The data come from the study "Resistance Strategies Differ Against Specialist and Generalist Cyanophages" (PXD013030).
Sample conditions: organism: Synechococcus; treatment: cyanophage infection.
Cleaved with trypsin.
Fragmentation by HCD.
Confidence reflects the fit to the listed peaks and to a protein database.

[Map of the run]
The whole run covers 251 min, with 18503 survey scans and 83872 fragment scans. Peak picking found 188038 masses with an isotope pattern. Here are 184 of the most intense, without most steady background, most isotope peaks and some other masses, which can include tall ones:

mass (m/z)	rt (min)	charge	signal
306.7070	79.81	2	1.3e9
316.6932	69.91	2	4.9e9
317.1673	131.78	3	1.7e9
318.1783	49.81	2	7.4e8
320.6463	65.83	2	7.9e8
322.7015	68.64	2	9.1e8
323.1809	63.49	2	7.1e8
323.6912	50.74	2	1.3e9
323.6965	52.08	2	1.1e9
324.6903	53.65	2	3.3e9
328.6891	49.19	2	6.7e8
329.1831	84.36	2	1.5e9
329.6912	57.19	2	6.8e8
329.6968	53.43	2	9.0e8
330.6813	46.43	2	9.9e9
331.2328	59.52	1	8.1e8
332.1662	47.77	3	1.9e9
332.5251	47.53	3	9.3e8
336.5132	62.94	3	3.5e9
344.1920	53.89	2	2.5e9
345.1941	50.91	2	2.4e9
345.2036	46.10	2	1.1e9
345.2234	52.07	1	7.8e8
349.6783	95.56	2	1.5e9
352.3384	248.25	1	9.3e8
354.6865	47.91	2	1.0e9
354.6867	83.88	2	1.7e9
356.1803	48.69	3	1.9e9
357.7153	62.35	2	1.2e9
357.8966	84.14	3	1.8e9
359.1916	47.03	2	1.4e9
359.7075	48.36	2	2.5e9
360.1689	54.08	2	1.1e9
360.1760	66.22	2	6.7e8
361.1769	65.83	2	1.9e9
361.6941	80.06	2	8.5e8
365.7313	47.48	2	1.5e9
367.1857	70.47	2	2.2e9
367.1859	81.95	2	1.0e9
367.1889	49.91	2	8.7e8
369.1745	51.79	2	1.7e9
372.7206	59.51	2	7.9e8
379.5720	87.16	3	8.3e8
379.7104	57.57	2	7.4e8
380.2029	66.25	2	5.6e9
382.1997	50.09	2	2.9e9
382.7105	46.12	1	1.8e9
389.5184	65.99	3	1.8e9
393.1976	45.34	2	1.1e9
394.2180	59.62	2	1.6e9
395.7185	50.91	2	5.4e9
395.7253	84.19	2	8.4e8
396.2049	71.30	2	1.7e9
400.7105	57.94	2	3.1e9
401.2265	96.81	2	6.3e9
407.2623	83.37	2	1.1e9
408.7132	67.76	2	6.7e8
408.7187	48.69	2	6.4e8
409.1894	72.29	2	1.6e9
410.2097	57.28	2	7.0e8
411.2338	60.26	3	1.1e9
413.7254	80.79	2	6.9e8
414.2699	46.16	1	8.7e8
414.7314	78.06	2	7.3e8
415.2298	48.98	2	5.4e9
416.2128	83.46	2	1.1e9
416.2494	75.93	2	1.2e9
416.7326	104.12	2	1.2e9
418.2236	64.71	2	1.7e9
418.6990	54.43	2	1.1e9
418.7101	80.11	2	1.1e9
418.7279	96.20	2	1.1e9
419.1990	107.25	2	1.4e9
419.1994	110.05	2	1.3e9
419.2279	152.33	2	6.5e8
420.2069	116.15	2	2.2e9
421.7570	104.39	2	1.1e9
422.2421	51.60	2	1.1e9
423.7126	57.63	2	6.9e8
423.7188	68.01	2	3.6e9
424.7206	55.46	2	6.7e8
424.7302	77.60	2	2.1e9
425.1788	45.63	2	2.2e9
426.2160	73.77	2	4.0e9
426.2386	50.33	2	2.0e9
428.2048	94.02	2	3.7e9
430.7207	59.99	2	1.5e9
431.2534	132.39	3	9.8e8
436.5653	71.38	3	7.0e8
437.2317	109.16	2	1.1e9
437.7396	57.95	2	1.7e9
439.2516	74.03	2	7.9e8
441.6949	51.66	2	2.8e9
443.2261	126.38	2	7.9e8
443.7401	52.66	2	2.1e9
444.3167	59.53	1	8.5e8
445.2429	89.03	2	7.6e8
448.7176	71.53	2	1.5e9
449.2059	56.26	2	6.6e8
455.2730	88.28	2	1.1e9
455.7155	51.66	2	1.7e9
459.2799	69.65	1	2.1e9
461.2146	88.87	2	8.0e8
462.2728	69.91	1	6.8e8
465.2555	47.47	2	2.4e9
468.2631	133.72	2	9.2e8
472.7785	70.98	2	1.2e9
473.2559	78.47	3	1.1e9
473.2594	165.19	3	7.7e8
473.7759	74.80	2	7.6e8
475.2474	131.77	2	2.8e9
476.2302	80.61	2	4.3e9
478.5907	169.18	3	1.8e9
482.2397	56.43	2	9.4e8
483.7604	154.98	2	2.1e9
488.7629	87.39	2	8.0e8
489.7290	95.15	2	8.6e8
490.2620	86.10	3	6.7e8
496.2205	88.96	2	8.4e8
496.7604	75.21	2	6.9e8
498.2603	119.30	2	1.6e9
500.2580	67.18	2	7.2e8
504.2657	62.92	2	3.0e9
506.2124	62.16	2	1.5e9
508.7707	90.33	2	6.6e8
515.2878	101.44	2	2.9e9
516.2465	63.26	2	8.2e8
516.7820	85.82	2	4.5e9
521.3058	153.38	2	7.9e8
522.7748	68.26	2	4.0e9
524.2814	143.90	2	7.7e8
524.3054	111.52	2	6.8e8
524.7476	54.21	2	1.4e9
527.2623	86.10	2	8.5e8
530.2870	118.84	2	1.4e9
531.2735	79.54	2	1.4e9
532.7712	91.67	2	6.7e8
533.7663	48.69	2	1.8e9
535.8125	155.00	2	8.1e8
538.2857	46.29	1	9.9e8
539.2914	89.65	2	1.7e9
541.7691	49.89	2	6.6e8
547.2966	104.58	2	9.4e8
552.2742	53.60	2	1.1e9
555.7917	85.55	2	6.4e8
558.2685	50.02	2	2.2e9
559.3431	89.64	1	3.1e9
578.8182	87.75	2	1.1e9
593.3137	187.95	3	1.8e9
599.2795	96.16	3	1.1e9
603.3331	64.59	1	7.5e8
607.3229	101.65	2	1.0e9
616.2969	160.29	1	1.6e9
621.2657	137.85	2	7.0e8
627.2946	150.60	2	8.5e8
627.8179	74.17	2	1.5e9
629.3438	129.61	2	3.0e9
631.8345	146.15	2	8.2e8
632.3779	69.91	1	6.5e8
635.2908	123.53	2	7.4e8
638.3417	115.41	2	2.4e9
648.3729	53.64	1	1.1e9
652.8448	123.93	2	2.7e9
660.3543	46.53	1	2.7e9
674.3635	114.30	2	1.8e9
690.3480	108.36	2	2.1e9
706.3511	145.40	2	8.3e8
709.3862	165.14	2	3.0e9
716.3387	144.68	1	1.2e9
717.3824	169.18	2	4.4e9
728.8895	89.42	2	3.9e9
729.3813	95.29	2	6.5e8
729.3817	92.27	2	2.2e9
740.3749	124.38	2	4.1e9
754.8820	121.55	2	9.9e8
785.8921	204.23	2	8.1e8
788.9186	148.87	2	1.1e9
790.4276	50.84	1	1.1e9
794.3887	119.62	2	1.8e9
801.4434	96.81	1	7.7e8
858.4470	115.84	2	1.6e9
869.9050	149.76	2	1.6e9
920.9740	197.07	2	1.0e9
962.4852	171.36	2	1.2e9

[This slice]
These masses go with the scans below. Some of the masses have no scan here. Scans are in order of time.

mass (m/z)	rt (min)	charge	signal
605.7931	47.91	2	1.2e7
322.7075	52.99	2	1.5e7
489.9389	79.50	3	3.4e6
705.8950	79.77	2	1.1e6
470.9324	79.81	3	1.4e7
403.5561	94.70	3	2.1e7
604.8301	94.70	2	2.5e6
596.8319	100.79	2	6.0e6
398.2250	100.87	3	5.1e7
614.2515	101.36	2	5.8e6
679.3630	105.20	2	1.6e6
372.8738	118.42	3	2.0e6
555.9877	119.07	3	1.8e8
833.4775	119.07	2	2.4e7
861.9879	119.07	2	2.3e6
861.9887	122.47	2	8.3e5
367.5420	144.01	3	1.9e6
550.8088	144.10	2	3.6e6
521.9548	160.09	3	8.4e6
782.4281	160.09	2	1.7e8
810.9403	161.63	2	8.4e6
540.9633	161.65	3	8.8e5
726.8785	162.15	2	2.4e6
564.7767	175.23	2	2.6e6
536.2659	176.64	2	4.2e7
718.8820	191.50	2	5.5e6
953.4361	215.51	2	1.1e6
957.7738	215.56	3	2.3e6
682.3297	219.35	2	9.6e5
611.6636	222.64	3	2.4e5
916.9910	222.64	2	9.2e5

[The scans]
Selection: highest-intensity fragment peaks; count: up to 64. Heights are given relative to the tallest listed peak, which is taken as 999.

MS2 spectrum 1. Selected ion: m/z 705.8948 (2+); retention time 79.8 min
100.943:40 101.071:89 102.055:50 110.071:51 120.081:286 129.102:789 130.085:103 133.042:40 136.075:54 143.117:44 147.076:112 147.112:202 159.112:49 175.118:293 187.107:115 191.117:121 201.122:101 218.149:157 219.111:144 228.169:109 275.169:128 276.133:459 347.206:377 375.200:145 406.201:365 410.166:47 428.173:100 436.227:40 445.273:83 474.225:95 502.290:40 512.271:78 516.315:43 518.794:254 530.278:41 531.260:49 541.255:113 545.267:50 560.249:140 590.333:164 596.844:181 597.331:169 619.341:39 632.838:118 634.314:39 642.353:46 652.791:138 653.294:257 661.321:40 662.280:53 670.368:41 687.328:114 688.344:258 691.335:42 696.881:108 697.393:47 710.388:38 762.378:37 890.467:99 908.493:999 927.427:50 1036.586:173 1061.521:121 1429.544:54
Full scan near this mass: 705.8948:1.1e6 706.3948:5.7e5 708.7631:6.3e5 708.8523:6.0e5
Leading candidate: AFGVKPTGHAGLGAK, 0.99
Peak labels: 147.112 [y1], 218.149 [y2], 275.169 [y3], 445.273 [y5], 516.315 [y6], 710.388 [y8], 908.493 [y10], 1036.586 [y11], 518.794 [y11^2], 596.844 [y13^2], 670.368 [y14^2], 219.111 [b2], 276.133 [b3], 375.200 [b4], 512.271 [b11^2], 597.331 [b13^2], 632.838 [b14^2], 129.102 [y1-H2O], 130.085 [y1-NH3], 201.122 [y2-NH3], 890.467 [y10-H2O], 191.117 [a2], 347.206 [a4], 696.881 [precursor-H2O^2], 228.169 [VK internal], 110.071 [imm. H], 120.081 [imm. F]

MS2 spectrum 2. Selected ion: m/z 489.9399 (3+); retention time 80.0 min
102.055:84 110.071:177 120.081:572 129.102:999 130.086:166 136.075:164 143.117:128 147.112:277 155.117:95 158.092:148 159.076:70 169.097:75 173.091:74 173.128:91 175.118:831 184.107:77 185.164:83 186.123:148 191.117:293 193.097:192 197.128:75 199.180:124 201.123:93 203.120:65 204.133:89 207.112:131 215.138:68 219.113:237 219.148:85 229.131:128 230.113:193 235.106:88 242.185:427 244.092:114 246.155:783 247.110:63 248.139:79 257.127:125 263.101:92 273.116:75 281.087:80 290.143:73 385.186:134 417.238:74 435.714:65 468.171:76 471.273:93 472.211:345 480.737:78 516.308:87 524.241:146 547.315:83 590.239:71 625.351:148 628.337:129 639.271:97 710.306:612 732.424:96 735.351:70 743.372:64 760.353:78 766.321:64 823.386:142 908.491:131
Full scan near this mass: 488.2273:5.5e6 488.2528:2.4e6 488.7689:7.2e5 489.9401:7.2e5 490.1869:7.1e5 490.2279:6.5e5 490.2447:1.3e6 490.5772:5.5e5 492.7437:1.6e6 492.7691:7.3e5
Leading candidate: AFGVK[Carbamidomethyl]PTGHAGLGAK, 0.40
Peak labels: 147.112 [y1], 516.308 [y6], 908.491 [y10], 547.315 [y11^2], 625.351 [y13^2], 417.238 [y13^3], 219.113 [b2], 129.102 [y1-H2O], 130.086 [y1-NH3], 201.123 [y2-NH3], 191.117 [a2], 248.139 [a3], 110.071 [imm. H], 120.081 [imm. F]

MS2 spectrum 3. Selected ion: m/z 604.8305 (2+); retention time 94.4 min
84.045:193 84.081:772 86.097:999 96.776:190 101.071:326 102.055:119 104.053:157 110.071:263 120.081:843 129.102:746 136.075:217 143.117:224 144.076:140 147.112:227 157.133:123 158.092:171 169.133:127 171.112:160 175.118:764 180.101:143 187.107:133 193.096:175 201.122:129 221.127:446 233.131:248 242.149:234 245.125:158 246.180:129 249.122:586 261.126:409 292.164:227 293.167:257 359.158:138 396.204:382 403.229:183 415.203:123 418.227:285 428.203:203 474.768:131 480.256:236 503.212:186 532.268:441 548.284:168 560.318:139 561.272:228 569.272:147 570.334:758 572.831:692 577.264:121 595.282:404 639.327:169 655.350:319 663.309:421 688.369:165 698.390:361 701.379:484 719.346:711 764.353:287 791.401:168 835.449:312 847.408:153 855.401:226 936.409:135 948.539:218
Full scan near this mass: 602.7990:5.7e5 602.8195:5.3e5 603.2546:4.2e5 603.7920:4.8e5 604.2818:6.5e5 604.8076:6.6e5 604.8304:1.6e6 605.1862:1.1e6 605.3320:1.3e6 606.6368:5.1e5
Leading candidate: IM[Oxidation]IHQPLGGAR, 0.99
Peak labels: 175.118 [y1], 570.334 [y6], 698.390 [y7], 835.449 [y8], 418.227 [y8^2], 948.539 [y9], 474.768 [y9^2], 548.284 [y10^2], 261.126 [b2], 639.327 [b5], 158.092 [y1-NH3], 719.346 [b6-NH3], 233.131 [a2], 572.831 [precursor-CH4SO^2], 84.045 [imm. Q-NH3], 86.097 [imm. L/I], 101.071 [imm. Q], 104.053 [imm. M], 110.071 [imm. H]

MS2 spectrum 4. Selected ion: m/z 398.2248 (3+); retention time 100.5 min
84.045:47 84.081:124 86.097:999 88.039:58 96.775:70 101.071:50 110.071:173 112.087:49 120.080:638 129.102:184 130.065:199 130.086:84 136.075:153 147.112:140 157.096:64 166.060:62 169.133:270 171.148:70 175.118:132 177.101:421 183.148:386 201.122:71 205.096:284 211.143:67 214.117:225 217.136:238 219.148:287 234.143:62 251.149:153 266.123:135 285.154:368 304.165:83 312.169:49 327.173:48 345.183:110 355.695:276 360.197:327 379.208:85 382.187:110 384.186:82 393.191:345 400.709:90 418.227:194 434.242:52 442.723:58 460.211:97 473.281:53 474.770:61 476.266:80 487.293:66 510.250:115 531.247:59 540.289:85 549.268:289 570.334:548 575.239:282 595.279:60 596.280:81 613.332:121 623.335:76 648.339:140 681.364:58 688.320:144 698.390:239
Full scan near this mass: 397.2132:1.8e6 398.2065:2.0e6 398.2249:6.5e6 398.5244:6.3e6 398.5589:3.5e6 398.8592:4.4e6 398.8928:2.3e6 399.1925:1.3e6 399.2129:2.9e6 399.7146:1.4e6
Against scan 3, the neutral mass is about 15.99 Da lighter. Recurring here: scan 3's y1, y6, y7, y8^2 and y9^2. Moved by the same mass, divided by the ion's charge: scan 3's b5 to 623.335, y10^2 to 540.289.
Leading candidate: IMIHQPLGGAR, 0.99
Peak labels: 175.118 [y1], 360.197 [y4], 473.281 [y5], 570.334 [y6], 698.390 [y7], 418.227 [y8^2], 474.770 [y9^2], 540.289 [y10^2], 623.335 [b5], 312.169 [b5^2], 681.364 [y7-NH3], 217.136 [a2], 379.208 [IHQ internal], 382.187 [MIH internal], 510.250 [MIHQ internal], 84.045 [imm. Q-NH3], 86.097 [imm. L/I], 101.071 [imm. Q], 110.071 [imm. H], 112.087 [imm. R-NH3]

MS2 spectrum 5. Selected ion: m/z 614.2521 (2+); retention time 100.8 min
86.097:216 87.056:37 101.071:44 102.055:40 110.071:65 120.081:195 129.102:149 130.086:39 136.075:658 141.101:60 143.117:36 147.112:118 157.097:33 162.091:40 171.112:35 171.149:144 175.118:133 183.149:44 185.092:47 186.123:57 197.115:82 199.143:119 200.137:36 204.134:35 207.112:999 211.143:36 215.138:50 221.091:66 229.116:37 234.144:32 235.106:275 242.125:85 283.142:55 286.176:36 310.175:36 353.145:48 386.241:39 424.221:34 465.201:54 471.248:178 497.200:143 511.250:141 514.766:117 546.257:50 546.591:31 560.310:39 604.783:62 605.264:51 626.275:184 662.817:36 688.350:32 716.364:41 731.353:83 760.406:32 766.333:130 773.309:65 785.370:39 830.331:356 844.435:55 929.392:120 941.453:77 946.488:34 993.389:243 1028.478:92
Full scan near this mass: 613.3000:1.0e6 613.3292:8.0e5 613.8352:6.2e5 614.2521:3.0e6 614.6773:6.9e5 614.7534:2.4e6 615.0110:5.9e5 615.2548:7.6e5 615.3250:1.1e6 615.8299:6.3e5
Leading candidate: SFYGM[Oxidation]N[Deamidated]SNYK, 0.99
Peak labels: 147.112 [y1], 310.175 [y2], 424.221 [y3], 511.250 [y4], 626.275 [y5], 773.309 [y6], 830.331 [y7], 993.389 [y8], 497.200 [y8^2], 235.106 [b2], 129.102 [y1-H2O], 130.086 [y1-NH3], 766.333 [y7-CH4SO], 929.392 [y8-CH4SO], 465.201 [y8-CH4SO^2], 207.112 [a2], 221.091 [YG internal], 87.056 [imm. N], 120.081 [imm. F], 136.075 [imm. Y]

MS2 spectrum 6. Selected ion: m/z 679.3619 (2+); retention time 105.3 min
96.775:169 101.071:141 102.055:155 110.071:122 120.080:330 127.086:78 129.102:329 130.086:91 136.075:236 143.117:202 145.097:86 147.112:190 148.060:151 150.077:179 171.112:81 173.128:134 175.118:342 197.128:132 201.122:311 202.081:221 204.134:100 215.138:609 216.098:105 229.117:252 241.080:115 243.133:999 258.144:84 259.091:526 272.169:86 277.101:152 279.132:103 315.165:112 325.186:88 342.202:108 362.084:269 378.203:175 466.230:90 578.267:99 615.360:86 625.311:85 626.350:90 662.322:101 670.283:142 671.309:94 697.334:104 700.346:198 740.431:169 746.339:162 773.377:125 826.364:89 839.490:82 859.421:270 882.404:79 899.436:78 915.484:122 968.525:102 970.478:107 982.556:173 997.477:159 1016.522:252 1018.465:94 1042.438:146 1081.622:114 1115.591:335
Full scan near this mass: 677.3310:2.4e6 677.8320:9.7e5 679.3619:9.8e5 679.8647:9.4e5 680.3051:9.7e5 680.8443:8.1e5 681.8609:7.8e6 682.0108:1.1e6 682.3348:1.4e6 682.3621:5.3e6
Leading candidate: IEVTSKPQVVEE, 0.99
Peak labels: 148.060 [y1], 277.101 [y2], 700.346 [y6], 915.484 [y8], 1016.522 [y9], 1115.591 [y10], 243.133 [b2], 342.202 [b3], 982.556 [b9], 1081.622 [b10], 259.091 [y2-H2O], 215.138 [a2], 325.186 [PQV internal], 101.071 [imm. Q], 102.055 [imm. E]

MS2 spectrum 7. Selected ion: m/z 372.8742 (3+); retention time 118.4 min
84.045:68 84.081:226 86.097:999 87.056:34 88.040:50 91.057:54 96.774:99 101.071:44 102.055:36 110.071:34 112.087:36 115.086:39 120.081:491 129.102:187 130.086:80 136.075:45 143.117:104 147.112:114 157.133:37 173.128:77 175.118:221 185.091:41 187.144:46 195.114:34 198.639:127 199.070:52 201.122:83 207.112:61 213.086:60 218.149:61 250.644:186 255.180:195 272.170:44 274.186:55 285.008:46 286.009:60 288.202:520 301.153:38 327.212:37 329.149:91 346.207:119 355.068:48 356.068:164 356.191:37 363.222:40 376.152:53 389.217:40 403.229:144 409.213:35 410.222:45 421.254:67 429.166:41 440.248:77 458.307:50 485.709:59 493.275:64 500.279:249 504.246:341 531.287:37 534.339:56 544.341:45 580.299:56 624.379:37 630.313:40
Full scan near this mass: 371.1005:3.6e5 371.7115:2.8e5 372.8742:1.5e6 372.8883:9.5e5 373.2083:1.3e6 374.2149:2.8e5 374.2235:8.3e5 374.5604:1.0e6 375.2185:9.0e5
Leading candidate: KIM[Oxidation]DLPDLR, 0.99
Peak labels: 175.118 [y1], 288.202 [y2], 403.229 [y3], 500.279 [y4], 250.644 [y4^2], 389.217 [b3], 195.114 [b3^2], 504.246 [b4], 440.248 [b4-CH4SO], 185.091 [PD-CO internal], 213.086 [PD internal], 376.152 [IM[Oxidation]D internal], 84.081 [imm. K-NH3], 86.097 [imm. L/I], 88.040 [imm. D], 112.087 [imm. R-NH3]

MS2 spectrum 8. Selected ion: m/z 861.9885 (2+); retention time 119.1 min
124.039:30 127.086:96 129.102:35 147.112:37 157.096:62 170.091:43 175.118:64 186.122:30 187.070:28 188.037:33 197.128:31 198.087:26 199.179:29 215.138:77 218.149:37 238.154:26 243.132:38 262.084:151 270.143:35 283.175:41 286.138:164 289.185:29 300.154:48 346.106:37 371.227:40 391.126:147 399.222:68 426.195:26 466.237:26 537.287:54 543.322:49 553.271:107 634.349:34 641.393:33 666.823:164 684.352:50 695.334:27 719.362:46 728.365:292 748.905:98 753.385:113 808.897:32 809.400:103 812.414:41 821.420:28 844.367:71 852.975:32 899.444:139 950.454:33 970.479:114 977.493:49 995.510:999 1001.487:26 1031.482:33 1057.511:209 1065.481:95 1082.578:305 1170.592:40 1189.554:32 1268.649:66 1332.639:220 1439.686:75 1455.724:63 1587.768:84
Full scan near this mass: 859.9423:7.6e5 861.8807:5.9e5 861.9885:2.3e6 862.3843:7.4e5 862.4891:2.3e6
Leading candidate: LIGATK[Carbamidomethyl]PLEAEPGTIR, 0.40
Peak labels: 175.118 [y1], 543.322 [y5], 1082.578 [y10], 634.349 [y11^2], 748.905 [y14^2], 641.393 [b6], 199.179 [a2], 852.975 [precursor-H2O^2]

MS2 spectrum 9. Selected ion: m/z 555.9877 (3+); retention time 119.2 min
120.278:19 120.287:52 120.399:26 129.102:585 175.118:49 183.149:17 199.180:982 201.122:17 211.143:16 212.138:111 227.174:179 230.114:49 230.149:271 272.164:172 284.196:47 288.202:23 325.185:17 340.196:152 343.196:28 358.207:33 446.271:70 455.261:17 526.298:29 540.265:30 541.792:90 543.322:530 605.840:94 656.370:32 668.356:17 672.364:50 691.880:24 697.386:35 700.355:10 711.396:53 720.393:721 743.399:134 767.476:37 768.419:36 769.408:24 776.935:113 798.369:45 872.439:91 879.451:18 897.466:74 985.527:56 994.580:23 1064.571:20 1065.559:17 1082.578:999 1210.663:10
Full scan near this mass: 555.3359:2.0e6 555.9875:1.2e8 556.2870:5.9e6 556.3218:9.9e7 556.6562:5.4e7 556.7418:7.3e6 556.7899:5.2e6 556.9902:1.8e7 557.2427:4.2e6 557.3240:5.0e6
Leading candidate: LIGATKPLEAEPGTIR, 0.99
Peak labels: 175.118 [y1], 288.202 [y2], 446.271 [y4], 543.322 [y5], 272.164 [y5^2], 672.364 [y6], 743.399 [y7], 872.439 [y8], 985.527 [y9], 1082.578 [y10], 541.792 [y10^2], 1210.663 [y11], 605.840 [y11^2], 656.370 [y12^2], 691.880 [y13^2], 720.393 [y14^2], 776.935 [y15^2], 227.174 [b2], 284.196 [b3], 994.580 [b10], 526.298 [y5-NH3], 1064.571 [y10-H2O], 1065.559 [y10-NH3], 768.419 [y15-NH3^2], 199.180 [a2], 183.149 [PL-CO internal], 211.143 [PL internal], 212.138 [TK-H2O internal], 230.114 [GAT internal], 230.149 [TK internal], 343.196 [IGAT internal], 358.207 [GATK internal], 540.265 [PLEAE internal]

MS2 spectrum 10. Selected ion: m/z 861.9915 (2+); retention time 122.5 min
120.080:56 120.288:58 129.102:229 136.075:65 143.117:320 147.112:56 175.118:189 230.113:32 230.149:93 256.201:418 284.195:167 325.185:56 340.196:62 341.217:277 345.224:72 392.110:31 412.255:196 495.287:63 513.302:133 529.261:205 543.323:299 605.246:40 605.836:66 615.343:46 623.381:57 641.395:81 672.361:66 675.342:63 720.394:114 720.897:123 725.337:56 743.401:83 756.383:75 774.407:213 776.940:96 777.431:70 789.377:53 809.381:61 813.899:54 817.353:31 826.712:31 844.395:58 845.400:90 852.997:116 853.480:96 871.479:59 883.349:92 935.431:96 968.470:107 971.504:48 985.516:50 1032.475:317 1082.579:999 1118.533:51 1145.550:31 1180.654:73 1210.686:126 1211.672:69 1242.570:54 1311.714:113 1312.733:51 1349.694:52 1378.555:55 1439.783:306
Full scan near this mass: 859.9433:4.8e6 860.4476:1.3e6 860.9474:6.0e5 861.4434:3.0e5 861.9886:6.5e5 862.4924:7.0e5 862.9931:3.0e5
Relative to scan 9, this peptide measures about 57.03 Da heavier. The peaks in common include that scan's y6, y7, y9, y10, y11, y11^2, y14^2 and y15^2. Moved by the same mass: scan 9's b2 to 284.195, b3 to 341.217.
Leading candidate: [Carbamidomethyl]-LIGATKPLEAEPGTIR, 0.80
Peak labels: 175.118 [y1], 543.323 [y5], 672.361 [y6], 743.401 [y7], 985.516 [y9], 1082.579 [y10], 1210.686 [y11], 605.836 [y11^2], 1311.714 [y12], 1439.783 [y14], 720.394 [y14^2], 776.940 [y15^2], 284.195 [b2], 341.217 [b3], 412.255 [b4], 513.302 [b5], 641.395 [b6], 1180.654 [b11], 495.287 [b5-H2O], 623.381 [b6-H2O], 143.117 [a1], 256.201 [a2], 853.480 [precursor-NH3^2], 230.113 [GAT internal], 230.149 [TK internal], 720.897 [y14^2 iso1]

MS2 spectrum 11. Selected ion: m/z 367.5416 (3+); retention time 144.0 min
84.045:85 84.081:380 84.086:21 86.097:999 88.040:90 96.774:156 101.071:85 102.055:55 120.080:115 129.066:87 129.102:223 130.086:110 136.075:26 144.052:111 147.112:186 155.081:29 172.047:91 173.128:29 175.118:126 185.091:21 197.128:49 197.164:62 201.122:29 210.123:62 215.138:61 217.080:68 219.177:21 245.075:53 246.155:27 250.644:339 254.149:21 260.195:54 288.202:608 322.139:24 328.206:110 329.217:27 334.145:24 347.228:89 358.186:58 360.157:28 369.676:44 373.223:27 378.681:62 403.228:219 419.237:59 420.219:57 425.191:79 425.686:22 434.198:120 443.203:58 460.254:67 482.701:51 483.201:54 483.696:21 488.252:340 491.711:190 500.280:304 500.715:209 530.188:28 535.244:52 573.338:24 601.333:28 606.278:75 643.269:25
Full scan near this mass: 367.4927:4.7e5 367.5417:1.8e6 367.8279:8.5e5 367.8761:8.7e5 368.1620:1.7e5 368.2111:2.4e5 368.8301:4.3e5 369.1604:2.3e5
Against scan 7, the neutral mass is about 16.00 Da lighter. Shared peaks include that scan's y1, y2, y3, y4 and y4^2. Shifted by that mass: that scan's b3 to 373.223, b4 to 488.252.
Leading candidate: KIMDLPDLR, 0.99
Peak labels: 175.118 [y1], 288.202 [y2], 403.228 [y3], 500.280 [y4], 250.644 [y4^2], 373.223 [b3], 488.252 [b4], 601.333 [b5], 460.254 [a4], 573.338 [a5], 360.157 [IMD internal], 84.081 [imm. K-NH3], 86.097 [imm. L/I], 88.040 [imm. D]

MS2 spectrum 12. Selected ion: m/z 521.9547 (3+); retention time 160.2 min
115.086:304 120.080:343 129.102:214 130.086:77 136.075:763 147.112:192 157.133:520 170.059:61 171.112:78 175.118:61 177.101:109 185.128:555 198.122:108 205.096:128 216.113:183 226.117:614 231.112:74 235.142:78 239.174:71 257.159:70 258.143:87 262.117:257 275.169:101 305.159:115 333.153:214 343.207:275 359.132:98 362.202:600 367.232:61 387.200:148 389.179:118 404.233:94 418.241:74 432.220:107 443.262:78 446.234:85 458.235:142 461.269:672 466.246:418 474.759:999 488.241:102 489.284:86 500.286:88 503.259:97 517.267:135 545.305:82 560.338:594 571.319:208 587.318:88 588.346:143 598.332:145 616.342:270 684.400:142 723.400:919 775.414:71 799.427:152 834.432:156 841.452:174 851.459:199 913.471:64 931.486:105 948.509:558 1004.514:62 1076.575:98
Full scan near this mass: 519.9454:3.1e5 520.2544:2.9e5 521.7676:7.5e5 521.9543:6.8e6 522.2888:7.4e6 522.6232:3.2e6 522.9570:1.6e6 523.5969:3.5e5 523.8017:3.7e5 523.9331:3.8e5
Leading candidate: LAVGFGAPQYVVSQK, 0.99
Peak labels: 147.112 [y1], 275.169 [y2], 362.202 [y3], 461.269 [y4], 560.338 [y5], 723.400 [y6], 851.459 [y7], 948.509 [y8], 474.759 [y8^2], 1076.575 [y10], 185.128 [b2], 545.305 [b6], 616.342 [b7], 841.452 [b9], 1004.514 [b10], 129.102 [y1-H2O], 130.086 [y1-NH3], 257.159 [y2-H2O], 258.143 [y2-NH3], 443.262 [y4-H2O], 834.432 [y7-NH3], 931.486 [y8-NH3], 466.246 [y8-NH3^2], 598.332 [b7-H2O], 157.133 [a2], 588.346 [a7], 171.112 [AV internal], 177.101 [GF-CO internal], 198.122 [PQ-CO internal], 205.096 [GF internal], 226.117 [PQ internal], 262.117 [GFG internal], 333.153 [GFGA internal], 389.179 [PQY internal], 587.318 [PQYVV internal], 120.080 [imm. F], 136.075 [imm. Y]

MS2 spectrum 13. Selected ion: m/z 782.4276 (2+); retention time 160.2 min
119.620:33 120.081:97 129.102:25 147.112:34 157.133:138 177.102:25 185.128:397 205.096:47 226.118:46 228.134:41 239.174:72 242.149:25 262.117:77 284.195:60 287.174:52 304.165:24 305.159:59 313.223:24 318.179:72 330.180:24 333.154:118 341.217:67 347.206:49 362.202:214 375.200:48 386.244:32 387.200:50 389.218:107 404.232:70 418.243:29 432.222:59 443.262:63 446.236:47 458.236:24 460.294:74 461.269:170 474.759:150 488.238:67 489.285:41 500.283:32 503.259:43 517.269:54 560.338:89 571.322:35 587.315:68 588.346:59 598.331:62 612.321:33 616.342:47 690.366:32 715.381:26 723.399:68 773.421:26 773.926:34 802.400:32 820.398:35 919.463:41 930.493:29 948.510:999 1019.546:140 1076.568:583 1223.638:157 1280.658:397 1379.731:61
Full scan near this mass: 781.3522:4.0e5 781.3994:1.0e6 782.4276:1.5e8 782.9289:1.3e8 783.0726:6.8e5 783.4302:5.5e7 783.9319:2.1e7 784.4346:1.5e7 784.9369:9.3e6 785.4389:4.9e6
Same neutral mass as scan 12, in a different charge state and at about the same time. Recurring here: scan 12's y1, y3, y4, y5, y6, y8, y8^2 and y10.
Leading candidate: LAVGFGAPQYVVSQK, 0.99
Peak labels: 147.112 [y1], 362.202 [y3], 461.269 [y4], 560.338 [y5], 723.399 [y6], 948.510 [y8], 474.759 [y8^2], 1019.546 [y9], 1076.568 [y10], 1223.638 [y11], 612.321 [y11^2], 1280.658 [y12], 1379.731 [y13], 690.366 [y13^2], 185.128 [b2], 284.195 [b3], 341.217 [b4], 616.342 [b7], 129.102 [y1-H2O], 443.262 [y4-H2O], 930.493 [y8-H2O], 598.331 [b7-H2O], 157.133 [a2], 313.223 [a4], 588.346 [a7], 773.421 [precursor-H2O^2], 177.102 [GF-CO internal], 205.096 [GF internal], 226.118 [PQ internal], 228.134 [AVG internal], 262.117 [GFG internal], 304.165 [VGF internal], 333.154 [GFGA internal], 375.200 [AVGF internal], 587.315 [PQYVV internal], 120.081 [imm. F], 773.926 [precursor-H2O^2 iso1]

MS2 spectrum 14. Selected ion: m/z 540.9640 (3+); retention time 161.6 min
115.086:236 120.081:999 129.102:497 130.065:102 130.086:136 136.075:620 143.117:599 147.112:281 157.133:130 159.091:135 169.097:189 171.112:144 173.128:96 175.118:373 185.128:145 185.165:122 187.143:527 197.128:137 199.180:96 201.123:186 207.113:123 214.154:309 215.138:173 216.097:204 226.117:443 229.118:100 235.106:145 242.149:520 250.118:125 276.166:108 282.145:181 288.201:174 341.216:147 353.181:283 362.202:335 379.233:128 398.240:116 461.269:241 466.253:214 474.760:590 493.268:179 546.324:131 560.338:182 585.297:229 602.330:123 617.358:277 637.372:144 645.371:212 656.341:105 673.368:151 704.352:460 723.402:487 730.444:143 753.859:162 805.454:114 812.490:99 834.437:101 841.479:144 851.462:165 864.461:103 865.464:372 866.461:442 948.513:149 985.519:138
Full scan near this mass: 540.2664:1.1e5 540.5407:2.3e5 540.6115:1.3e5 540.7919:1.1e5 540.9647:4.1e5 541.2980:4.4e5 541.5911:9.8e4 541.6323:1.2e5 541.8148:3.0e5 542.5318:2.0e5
Relative to scan 12, the neutral mass is about 57.03 Da heavier. Shared peaks include that scan's y1, y3, y4, y5, y6, y7, y8 and y8^2. Shifted by that mass: that scan's b2 to 242.149, b6 to 602.330, b7 to 673.368.
Leading candidate: [Carbamidomethyl]-LAVGFGAPQYVVSQK, 0.85
Peak labels: 147.112 [y1], 362.202 [y3], 461.269 [y4], 560.338 [y5], 723.402 [y6], 851.462 [y7], 948.513 [y8], 474.760 [y8^2], 171.112 [b1], 242.149 [b2], 341.216 [b3], 398.240 [b4], 602.330 [b6], 673.368 [b7], 129.102 [y1-H2O], 130.086 [y1-NH3], 834.437 [y7-NH3], 143.117 [a1], 214.154 [a2], 645.371 [a7], 169.097 [AP internal], 216.097 [SQ internal], 226.117 [PQ internal], 120.081 [imm. F], 136.075 [imm. Y]

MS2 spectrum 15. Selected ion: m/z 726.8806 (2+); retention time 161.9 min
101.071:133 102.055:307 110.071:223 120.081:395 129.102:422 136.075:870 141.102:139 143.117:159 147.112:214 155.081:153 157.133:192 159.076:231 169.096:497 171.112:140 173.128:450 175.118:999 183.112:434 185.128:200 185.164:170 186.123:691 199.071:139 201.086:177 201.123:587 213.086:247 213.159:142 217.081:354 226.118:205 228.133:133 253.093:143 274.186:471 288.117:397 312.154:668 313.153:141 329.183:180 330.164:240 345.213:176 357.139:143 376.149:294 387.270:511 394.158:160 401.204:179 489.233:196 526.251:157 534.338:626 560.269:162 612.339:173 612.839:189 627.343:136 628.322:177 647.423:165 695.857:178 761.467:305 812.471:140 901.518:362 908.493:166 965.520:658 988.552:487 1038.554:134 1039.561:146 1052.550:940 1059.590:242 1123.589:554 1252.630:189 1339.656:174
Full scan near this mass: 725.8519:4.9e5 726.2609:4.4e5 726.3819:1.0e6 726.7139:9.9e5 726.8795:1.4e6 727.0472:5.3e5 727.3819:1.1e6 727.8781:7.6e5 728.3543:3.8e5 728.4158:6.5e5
Leading candidate: ISEASGM[Oxidation]NLFLVR, 0.99
Peak labels: 175.118 [y1], 274.186 [y2], 387.270 [y3], 534.338 [y4], 647.423 [y5], 761.467 [y6], 908.493 [y7], 965.520 [y8], 1052.550 [y9], 1123.589 [y10], 1252.630 [y11], 1339.656 [y12], 201.123 [b2], 330.164 [b3], 401.204 [b4], 901.518 [y8-CH4SO], 988.552 [y9-CH4SO], 1059.590 [y10-CH4SO], 183.112 [b2-H2O], 312.154 [b3-H2O], 173.128 [a2], 159.076 [AS internal], 185.164 [LV-CO internal], 199.071 [SE-H2O internal], 201.086 [EA internal], 213.159 [LV internal], 217.081 [SE internal], 228.133 [NL internal], 288.117 [SEA internal], 102.055 [imm. E], 120.081 [imm. F]

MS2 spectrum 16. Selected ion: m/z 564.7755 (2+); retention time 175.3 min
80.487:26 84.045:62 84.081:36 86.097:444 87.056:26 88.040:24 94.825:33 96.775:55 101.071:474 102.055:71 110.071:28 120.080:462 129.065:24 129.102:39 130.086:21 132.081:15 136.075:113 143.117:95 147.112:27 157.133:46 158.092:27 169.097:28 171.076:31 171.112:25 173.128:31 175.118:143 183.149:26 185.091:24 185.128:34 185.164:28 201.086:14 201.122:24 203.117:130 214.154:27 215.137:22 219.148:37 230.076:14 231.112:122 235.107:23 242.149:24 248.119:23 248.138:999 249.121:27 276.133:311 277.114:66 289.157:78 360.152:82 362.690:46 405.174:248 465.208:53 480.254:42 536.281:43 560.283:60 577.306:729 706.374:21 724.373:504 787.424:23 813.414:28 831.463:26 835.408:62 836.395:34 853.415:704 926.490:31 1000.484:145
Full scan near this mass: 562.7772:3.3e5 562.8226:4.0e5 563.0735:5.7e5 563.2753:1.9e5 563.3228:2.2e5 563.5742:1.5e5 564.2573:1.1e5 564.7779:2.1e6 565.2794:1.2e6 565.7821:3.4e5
Leading candidate: [Carbamidomethyl]-AFEFPASFR, 0.85
Peak labels: 175.118 [y1], 480.254 [y4], 577.306 [y5], 289.157 [y5^2], 724.373 [y6], 362.690 [y6^2], 853.415 [y7], 1000.484 [y8], 129.065 [b1], 276.133 [b2], 405.174 [b3], 158.092 [y1-NH3], 560.283 [y5-NH3], 835.408 [y7-H2O], 836.395 [y7-NH3], 101.071 [a1], 248.138 [a2], 169.097 [PA internal], 235.107 [SF internal], 84.045 [imm. E-H2O], 102.055 [imm. E], 120.080 [imm. F]

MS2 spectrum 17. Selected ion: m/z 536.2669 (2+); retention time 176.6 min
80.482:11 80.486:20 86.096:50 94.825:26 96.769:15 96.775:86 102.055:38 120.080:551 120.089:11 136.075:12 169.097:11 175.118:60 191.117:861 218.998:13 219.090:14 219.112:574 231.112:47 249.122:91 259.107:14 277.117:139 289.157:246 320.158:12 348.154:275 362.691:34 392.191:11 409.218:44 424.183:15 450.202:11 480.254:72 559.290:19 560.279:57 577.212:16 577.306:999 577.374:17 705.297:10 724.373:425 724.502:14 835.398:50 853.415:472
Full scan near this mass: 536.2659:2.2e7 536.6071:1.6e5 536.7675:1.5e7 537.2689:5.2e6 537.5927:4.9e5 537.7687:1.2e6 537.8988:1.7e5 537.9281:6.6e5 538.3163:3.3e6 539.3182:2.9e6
Against scan 16, this peptide measures about 57.02 Da lighter. Shared peaks include scan 16's y1, y4, y5, y5^2, y6, y6^2 and y7. Moved by the same mass: that scan's b2 to 219.112, b3 to 348.154.
Leading candidate: AFEFPASFR, 0.99
Peak labels: 175.118 [y1], 409.218 [y3], 480.254 [y4], 577.306 [y5], 289.157 [y5^2], 724.373 [y6], 362.691 [y6^2], 853.415 [y7], 219.112 [b2], 348.154 [b3], 392.191 [y3-NH3], 559.290 [y5-H2O], 560.279 [y5-NH3], 835.398 [y7-H2O], 191.117 [a2], 320.158 [a3], 169.097 [PA internal], 249.122 [FE-CO internal], 259.107 [FE-H2O internal], 277.117 [FE internal], 424.183 [FEF internal], 102.055 [imm. E], 120.080 [imm. F]

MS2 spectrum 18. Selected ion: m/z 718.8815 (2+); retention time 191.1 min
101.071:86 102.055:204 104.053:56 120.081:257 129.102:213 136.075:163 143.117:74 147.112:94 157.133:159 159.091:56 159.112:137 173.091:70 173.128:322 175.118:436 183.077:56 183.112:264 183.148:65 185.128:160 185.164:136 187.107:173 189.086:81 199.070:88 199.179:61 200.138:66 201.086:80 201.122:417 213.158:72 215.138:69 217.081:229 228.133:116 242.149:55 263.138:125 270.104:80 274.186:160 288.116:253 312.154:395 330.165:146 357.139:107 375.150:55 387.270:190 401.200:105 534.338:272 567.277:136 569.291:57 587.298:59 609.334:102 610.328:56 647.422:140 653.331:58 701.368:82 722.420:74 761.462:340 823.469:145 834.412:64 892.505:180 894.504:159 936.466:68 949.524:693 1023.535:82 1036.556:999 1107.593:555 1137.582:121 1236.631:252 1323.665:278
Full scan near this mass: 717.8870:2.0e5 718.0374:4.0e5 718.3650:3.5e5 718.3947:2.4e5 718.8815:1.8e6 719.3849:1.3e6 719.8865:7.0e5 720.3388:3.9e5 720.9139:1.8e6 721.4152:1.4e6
Compared with scan 15, the neutral mass is about 16.00 Da lighter. Shared peaks include scan 15's b3, b4, y1, y2, y3, y4, y5 and y6. Moved by the same mass: scan 15's y7 to 892.505, y8 to 949.524, y9 to 1036.556, y10 to 1107.593, y11 to 1236.631.
Leading candidate: ISEASGMNLFLVR, 0.99
Peak labels: 175.118 [y1], 274.186 [y2], 387.270 [y3], 534.338 [y4], 647.422 [y5], 761.462 [y6], 892.505 [y7], 949.524 [y8], 1036.556 [y9], 1107.593 [y10], 1236.631 [y11], 1323.665 [y12], 201.122 [b2], 330.165 [b3], 401.200 [b4], 653.331 [y12-H2O^2], 183.112 [b2-H2O], 312.154 [b3-H2O], 173.128 [a2], 173.091 [EA-CO internal], 183.077 [EA-H2O internal], 185.164 [LV-CO internal], 189.086 [SE-CO internal], 199.070 [SE-H2O internal], 200.138 [NL-CO internal], 201.086 [EA internal], 213.158 [LV internal], 217.081 [SE internal], 228.133 [NL internal], 288.116 [SEA internal], 375.150 [SEAS internal], 102.055 [imm. E], 104.053 [imm. M], 120.081 [imm. F]

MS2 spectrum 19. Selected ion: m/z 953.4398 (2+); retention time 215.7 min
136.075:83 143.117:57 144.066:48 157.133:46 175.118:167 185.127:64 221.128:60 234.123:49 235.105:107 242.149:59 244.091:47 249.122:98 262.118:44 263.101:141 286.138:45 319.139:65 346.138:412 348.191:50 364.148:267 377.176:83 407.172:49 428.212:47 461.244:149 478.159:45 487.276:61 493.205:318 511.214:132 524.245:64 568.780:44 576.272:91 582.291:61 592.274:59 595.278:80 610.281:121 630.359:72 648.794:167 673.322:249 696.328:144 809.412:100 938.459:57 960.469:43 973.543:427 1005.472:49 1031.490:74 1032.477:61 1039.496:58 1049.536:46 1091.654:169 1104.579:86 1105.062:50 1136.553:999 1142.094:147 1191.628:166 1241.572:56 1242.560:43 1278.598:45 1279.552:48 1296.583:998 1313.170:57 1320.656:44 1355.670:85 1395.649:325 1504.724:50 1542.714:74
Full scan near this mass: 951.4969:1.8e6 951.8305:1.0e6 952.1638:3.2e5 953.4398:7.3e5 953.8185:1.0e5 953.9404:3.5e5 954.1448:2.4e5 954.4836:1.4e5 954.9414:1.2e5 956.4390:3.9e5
Leading candidate: DFTFVC[Carbamidomethyl]PTEITAFSDR, 0.99
Peak labels: 175.118 [y1], 377.176 [y3], 524.245 [y4], 595.278 [y5], 696.328 [y6], 809.412 [y7], 938.459 [y8], 1039.496 [y9], 1136.553 [y10], 568.780 [y10^2], 1296.583 [y11], 648.794 [y11^2], 1395.649 [y12], 1542.714 [y13], 263.101 [b2], 364.148 [b3], 511.214 [b4], 610.281 [b5], 1279.552 [y11-NH3], 346.138 [b3-H2O], 493.205 [b4-H2O], 592.274 [b5-H2O], 235.105 [a2], 582.291 [a5], 221.128 [FT-CO internal], 249.122 [FT internal], 348.191 [TFV internal], 407.172 [FVC[Carbamidomethyl] internal]

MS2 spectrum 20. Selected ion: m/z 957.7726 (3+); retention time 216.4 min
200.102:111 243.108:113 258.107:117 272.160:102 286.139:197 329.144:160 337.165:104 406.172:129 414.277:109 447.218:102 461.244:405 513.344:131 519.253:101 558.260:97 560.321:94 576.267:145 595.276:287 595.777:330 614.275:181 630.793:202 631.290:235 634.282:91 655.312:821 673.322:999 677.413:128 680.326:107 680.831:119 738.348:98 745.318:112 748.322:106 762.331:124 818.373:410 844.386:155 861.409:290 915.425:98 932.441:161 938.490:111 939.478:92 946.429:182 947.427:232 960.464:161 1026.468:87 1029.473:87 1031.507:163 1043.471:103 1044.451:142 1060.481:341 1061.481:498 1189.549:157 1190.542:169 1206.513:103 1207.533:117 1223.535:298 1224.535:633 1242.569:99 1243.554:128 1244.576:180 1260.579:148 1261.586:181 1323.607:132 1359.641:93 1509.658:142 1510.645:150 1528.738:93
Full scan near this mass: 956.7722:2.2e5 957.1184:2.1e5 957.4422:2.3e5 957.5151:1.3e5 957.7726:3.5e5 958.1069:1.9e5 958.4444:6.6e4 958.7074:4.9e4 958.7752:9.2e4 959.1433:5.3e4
Leading candidate: [Acetyl]-QASGLQSDVNFASESLSSAM[Oxidation]RAAENSR, 0.25
Peak labels: 576.267 [y5], 915.425 [y17^2], 329.144 [b3], 1189.549 [b11], 1260.579 [b12], 558.260 [y5-H2O], 932.441 [y8-H2O], 1242.569 [b12-H2O], 1243.554 [b12-NH3], 1261.586 [b12 iso1]

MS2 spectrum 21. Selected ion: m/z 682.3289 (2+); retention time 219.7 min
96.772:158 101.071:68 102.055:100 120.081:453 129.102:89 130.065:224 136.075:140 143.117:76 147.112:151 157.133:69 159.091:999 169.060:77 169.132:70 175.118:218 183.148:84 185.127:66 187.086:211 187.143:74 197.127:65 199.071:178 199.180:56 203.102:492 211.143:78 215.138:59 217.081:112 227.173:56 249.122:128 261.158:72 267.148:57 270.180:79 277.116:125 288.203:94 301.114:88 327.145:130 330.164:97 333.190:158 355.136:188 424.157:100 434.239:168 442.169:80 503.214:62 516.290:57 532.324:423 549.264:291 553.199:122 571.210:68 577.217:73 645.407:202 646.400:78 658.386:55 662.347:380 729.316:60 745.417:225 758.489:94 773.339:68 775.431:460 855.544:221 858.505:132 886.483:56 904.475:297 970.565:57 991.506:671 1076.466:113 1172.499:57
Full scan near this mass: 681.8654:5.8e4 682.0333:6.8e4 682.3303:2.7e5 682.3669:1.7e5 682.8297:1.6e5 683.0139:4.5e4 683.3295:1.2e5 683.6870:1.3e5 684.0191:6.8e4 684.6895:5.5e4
Leading candidate: EGWSELLDTWK, 0.99
Peak labels: 147.112 [y1], 333.190 [y2], 434.239 [y3], 549.264 [y4], 662.347 [y5], 775.431 [y6], 904.475 [y7], 991.506 [y8], 129.102 [y1-H2O], 169.060 [b2-H2O], 355.136 [b3-H2O], 442.169 [b4-H2O], 571.210 [b5-H2O], 102.055 [a1], 199.071 [SE-H2O internal], 199.180 [LL-CO internal], 217.081 [SE internal], 227.173 [LL internal], 330.164 [SEL internal], 159.091 [imm. W]

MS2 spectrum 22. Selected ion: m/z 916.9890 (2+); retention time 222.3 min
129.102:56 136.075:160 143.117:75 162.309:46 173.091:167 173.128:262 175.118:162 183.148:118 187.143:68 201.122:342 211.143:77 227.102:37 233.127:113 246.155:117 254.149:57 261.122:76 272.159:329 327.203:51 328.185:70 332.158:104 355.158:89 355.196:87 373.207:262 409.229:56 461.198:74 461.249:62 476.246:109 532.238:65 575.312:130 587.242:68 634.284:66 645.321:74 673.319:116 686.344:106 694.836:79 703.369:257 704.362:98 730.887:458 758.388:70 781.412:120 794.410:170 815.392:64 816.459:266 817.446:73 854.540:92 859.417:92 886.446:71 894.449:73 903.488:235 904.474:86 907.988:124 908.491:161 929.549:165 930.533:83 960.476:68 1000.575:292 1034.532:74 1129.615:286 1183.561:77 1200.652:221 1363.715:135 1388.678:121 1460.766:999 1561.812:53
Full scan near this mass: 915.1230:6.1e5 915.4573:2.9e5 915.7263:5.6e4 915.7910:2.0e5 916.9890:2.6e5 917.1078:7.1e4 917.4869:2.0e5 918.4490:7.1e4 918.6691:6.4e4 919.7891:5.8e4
Leading candidate: SLATPYAEALLQVTEAR, 0.99
Peak labels: 175.118 [y1], 246.155 [y2], 476.246 [y4], 575.312 [y5], 703.369 [y6], 816.459 [y7], 1000.575 [y9], 1129.615 [y10], 1200.652 [y11], 1363.715 [y12], 1460.766 [y13], 730.887 [y13^2], 1561.812 [y14], 781.412 [y14^2], 201.122 [b2], 272.159 [b3], 373.207 [b4], 704.362 [b7], 254.149 [b3-H2O], 355.196 [b4-H2O], 686.344 [b7-H2O], 815.392 [b8-H2O], 173.128 [a2], 907.988 [precursor-H2O^2], 173.091 [AT internal], 233.127 [PY-CO internal], 261.122 [PY internal], 332.158 [PYA internal], 461.198 [PYAE internal], 532.238 [PYAEA internal], 645.321 [PYAEAL internal], 136.075 [imm. Y], 908.491 [precursor-H2O^2 iso1]

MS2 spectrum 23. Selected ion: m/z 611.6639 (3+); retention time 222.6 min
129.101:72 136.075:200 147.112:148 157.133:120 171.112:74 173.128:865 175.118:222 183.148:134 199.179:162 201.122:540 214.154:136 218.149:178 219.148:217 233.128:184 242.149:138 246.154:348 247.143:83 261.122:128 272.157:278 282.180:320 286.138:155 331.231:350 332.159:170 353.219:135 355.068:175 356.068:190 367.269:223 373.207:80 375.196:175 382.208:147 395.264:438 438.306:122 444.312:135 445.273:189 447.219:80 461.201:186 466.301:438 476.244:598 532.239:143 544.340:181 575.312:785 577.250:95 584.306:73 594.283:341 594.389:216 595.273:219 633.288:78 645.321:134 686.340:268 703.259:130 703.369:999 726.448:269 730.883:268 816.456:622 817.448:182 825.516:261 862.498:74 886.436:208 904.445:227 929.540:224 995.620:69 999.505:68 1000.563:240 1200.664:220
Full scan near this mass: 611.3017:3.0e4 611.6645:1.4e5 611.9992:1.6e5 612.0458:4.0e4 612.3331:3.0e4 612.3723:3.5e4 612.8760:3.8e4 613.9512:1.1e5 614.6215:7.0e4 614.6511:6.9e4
Same neutral mass as scan 22, in a different charge state and at about the same time. Shared peaks include that scan's y2, y4, y5, y6, y7, y9, y11 and y13^2.
Leading candidate: SLATPYAEALLQVTEAR, 0.99
Peak labels: 175.118 [y1], 246.154 [y2], 375.196 [y3], 476.244 [y4], 575.312 [y5], 703.369 [y6], 816.456 [y7], 929.540 [y8], 1000.563 [y9], 1200.664 [y11], 730.883 [y13^2], 201.122 [b2], 272.157 [b3], 373.207 [b4], 904.445 [b9], 686.340 [b7-H2O], 886.436 [b9-H2O], 999.505 [b10-H2O], 173.128 [a2], 214.154 [LQ-CO internal], 233.128 [PY-CO internal], 242.149 [LQ internal], 261.122 [PY internal], 332.159 [PYA internal], 461.201 [PYAE internal], 532.239 [PYAEA internal], 645.321 [PYAEAL internal], 136.075 [imm. Y]

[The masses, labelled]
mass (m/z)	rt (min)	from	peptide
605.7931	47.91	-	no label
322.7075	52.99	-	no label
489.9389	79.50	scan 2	AFGVK[Carbamidomethyl]PTGHAGLGAK (only a guess)
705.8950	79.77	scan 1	AFGVKPTGHAGLGAK
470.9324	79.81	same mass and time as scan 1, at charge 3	AFGVKPTGHAGLGAK
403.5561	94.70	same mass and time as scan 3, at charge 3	IM[Oxidation]IHQPLGGAR
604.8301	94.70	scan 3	IM[Oxidation]IHQPLGGAR
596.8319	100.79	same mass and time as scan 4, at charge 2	IMIHQPLGGAR
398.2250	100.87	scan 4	IMIHQPLGGAR
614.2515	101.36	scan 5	SFYGM[Oxidation]N[Deamidated]SNYK
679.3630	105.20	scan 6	IEVTSKPQVVEE
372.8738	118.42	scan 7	KIM[Oxidation]DLPDLR
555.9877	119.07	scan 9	LIGATKPLEAEPGTIR
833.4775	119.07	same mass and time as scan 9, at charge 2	LIGATKPLEAEPGTIR
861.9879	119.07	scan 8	LIGATK[Carbamidomethyl]PLEAEPGTIR (only a guess)
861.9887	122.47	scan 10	[Carbamidomethyl]-LIGATKPLEAEPGTIR (uncertain)
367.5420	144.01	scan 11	KIMDLPDLR
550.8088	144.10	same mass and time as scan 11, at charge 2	KIMDLPDLR
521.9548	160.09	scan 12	LAVGFGAPQYVVSQK
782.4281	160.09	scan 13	LAVGFGAPQYVVSQK
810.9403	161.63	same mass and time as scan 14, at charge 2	[Carbamidomethyl]-LAVGFGAPQYVVSQK
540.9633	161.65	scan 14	[Carbamidomethyl]-LAVGFGAPQYVVSQK
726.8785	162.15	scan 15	ISEASGM[Oxidation]NLFLVR
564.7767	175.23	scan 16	[Carbamidomethyl]-AFEFPASFR
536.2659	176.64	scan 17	AFEFPASFR
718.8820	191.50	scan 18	ISEASGMNLFLVR
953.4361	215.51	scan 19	DFTFVC[Carbamidomethyl]PTEITAFSDR
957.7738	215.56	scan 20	[Acetyl]-QASGLQSDVNFASESLSSAM[Oxidation]RAAENSR (only a guess)
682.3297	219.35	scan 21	EGWSELLDTWK
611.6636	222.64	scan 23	SLATPYAEALLQVTEAR
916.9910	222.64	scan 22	SLATPYAEALLQVTEAR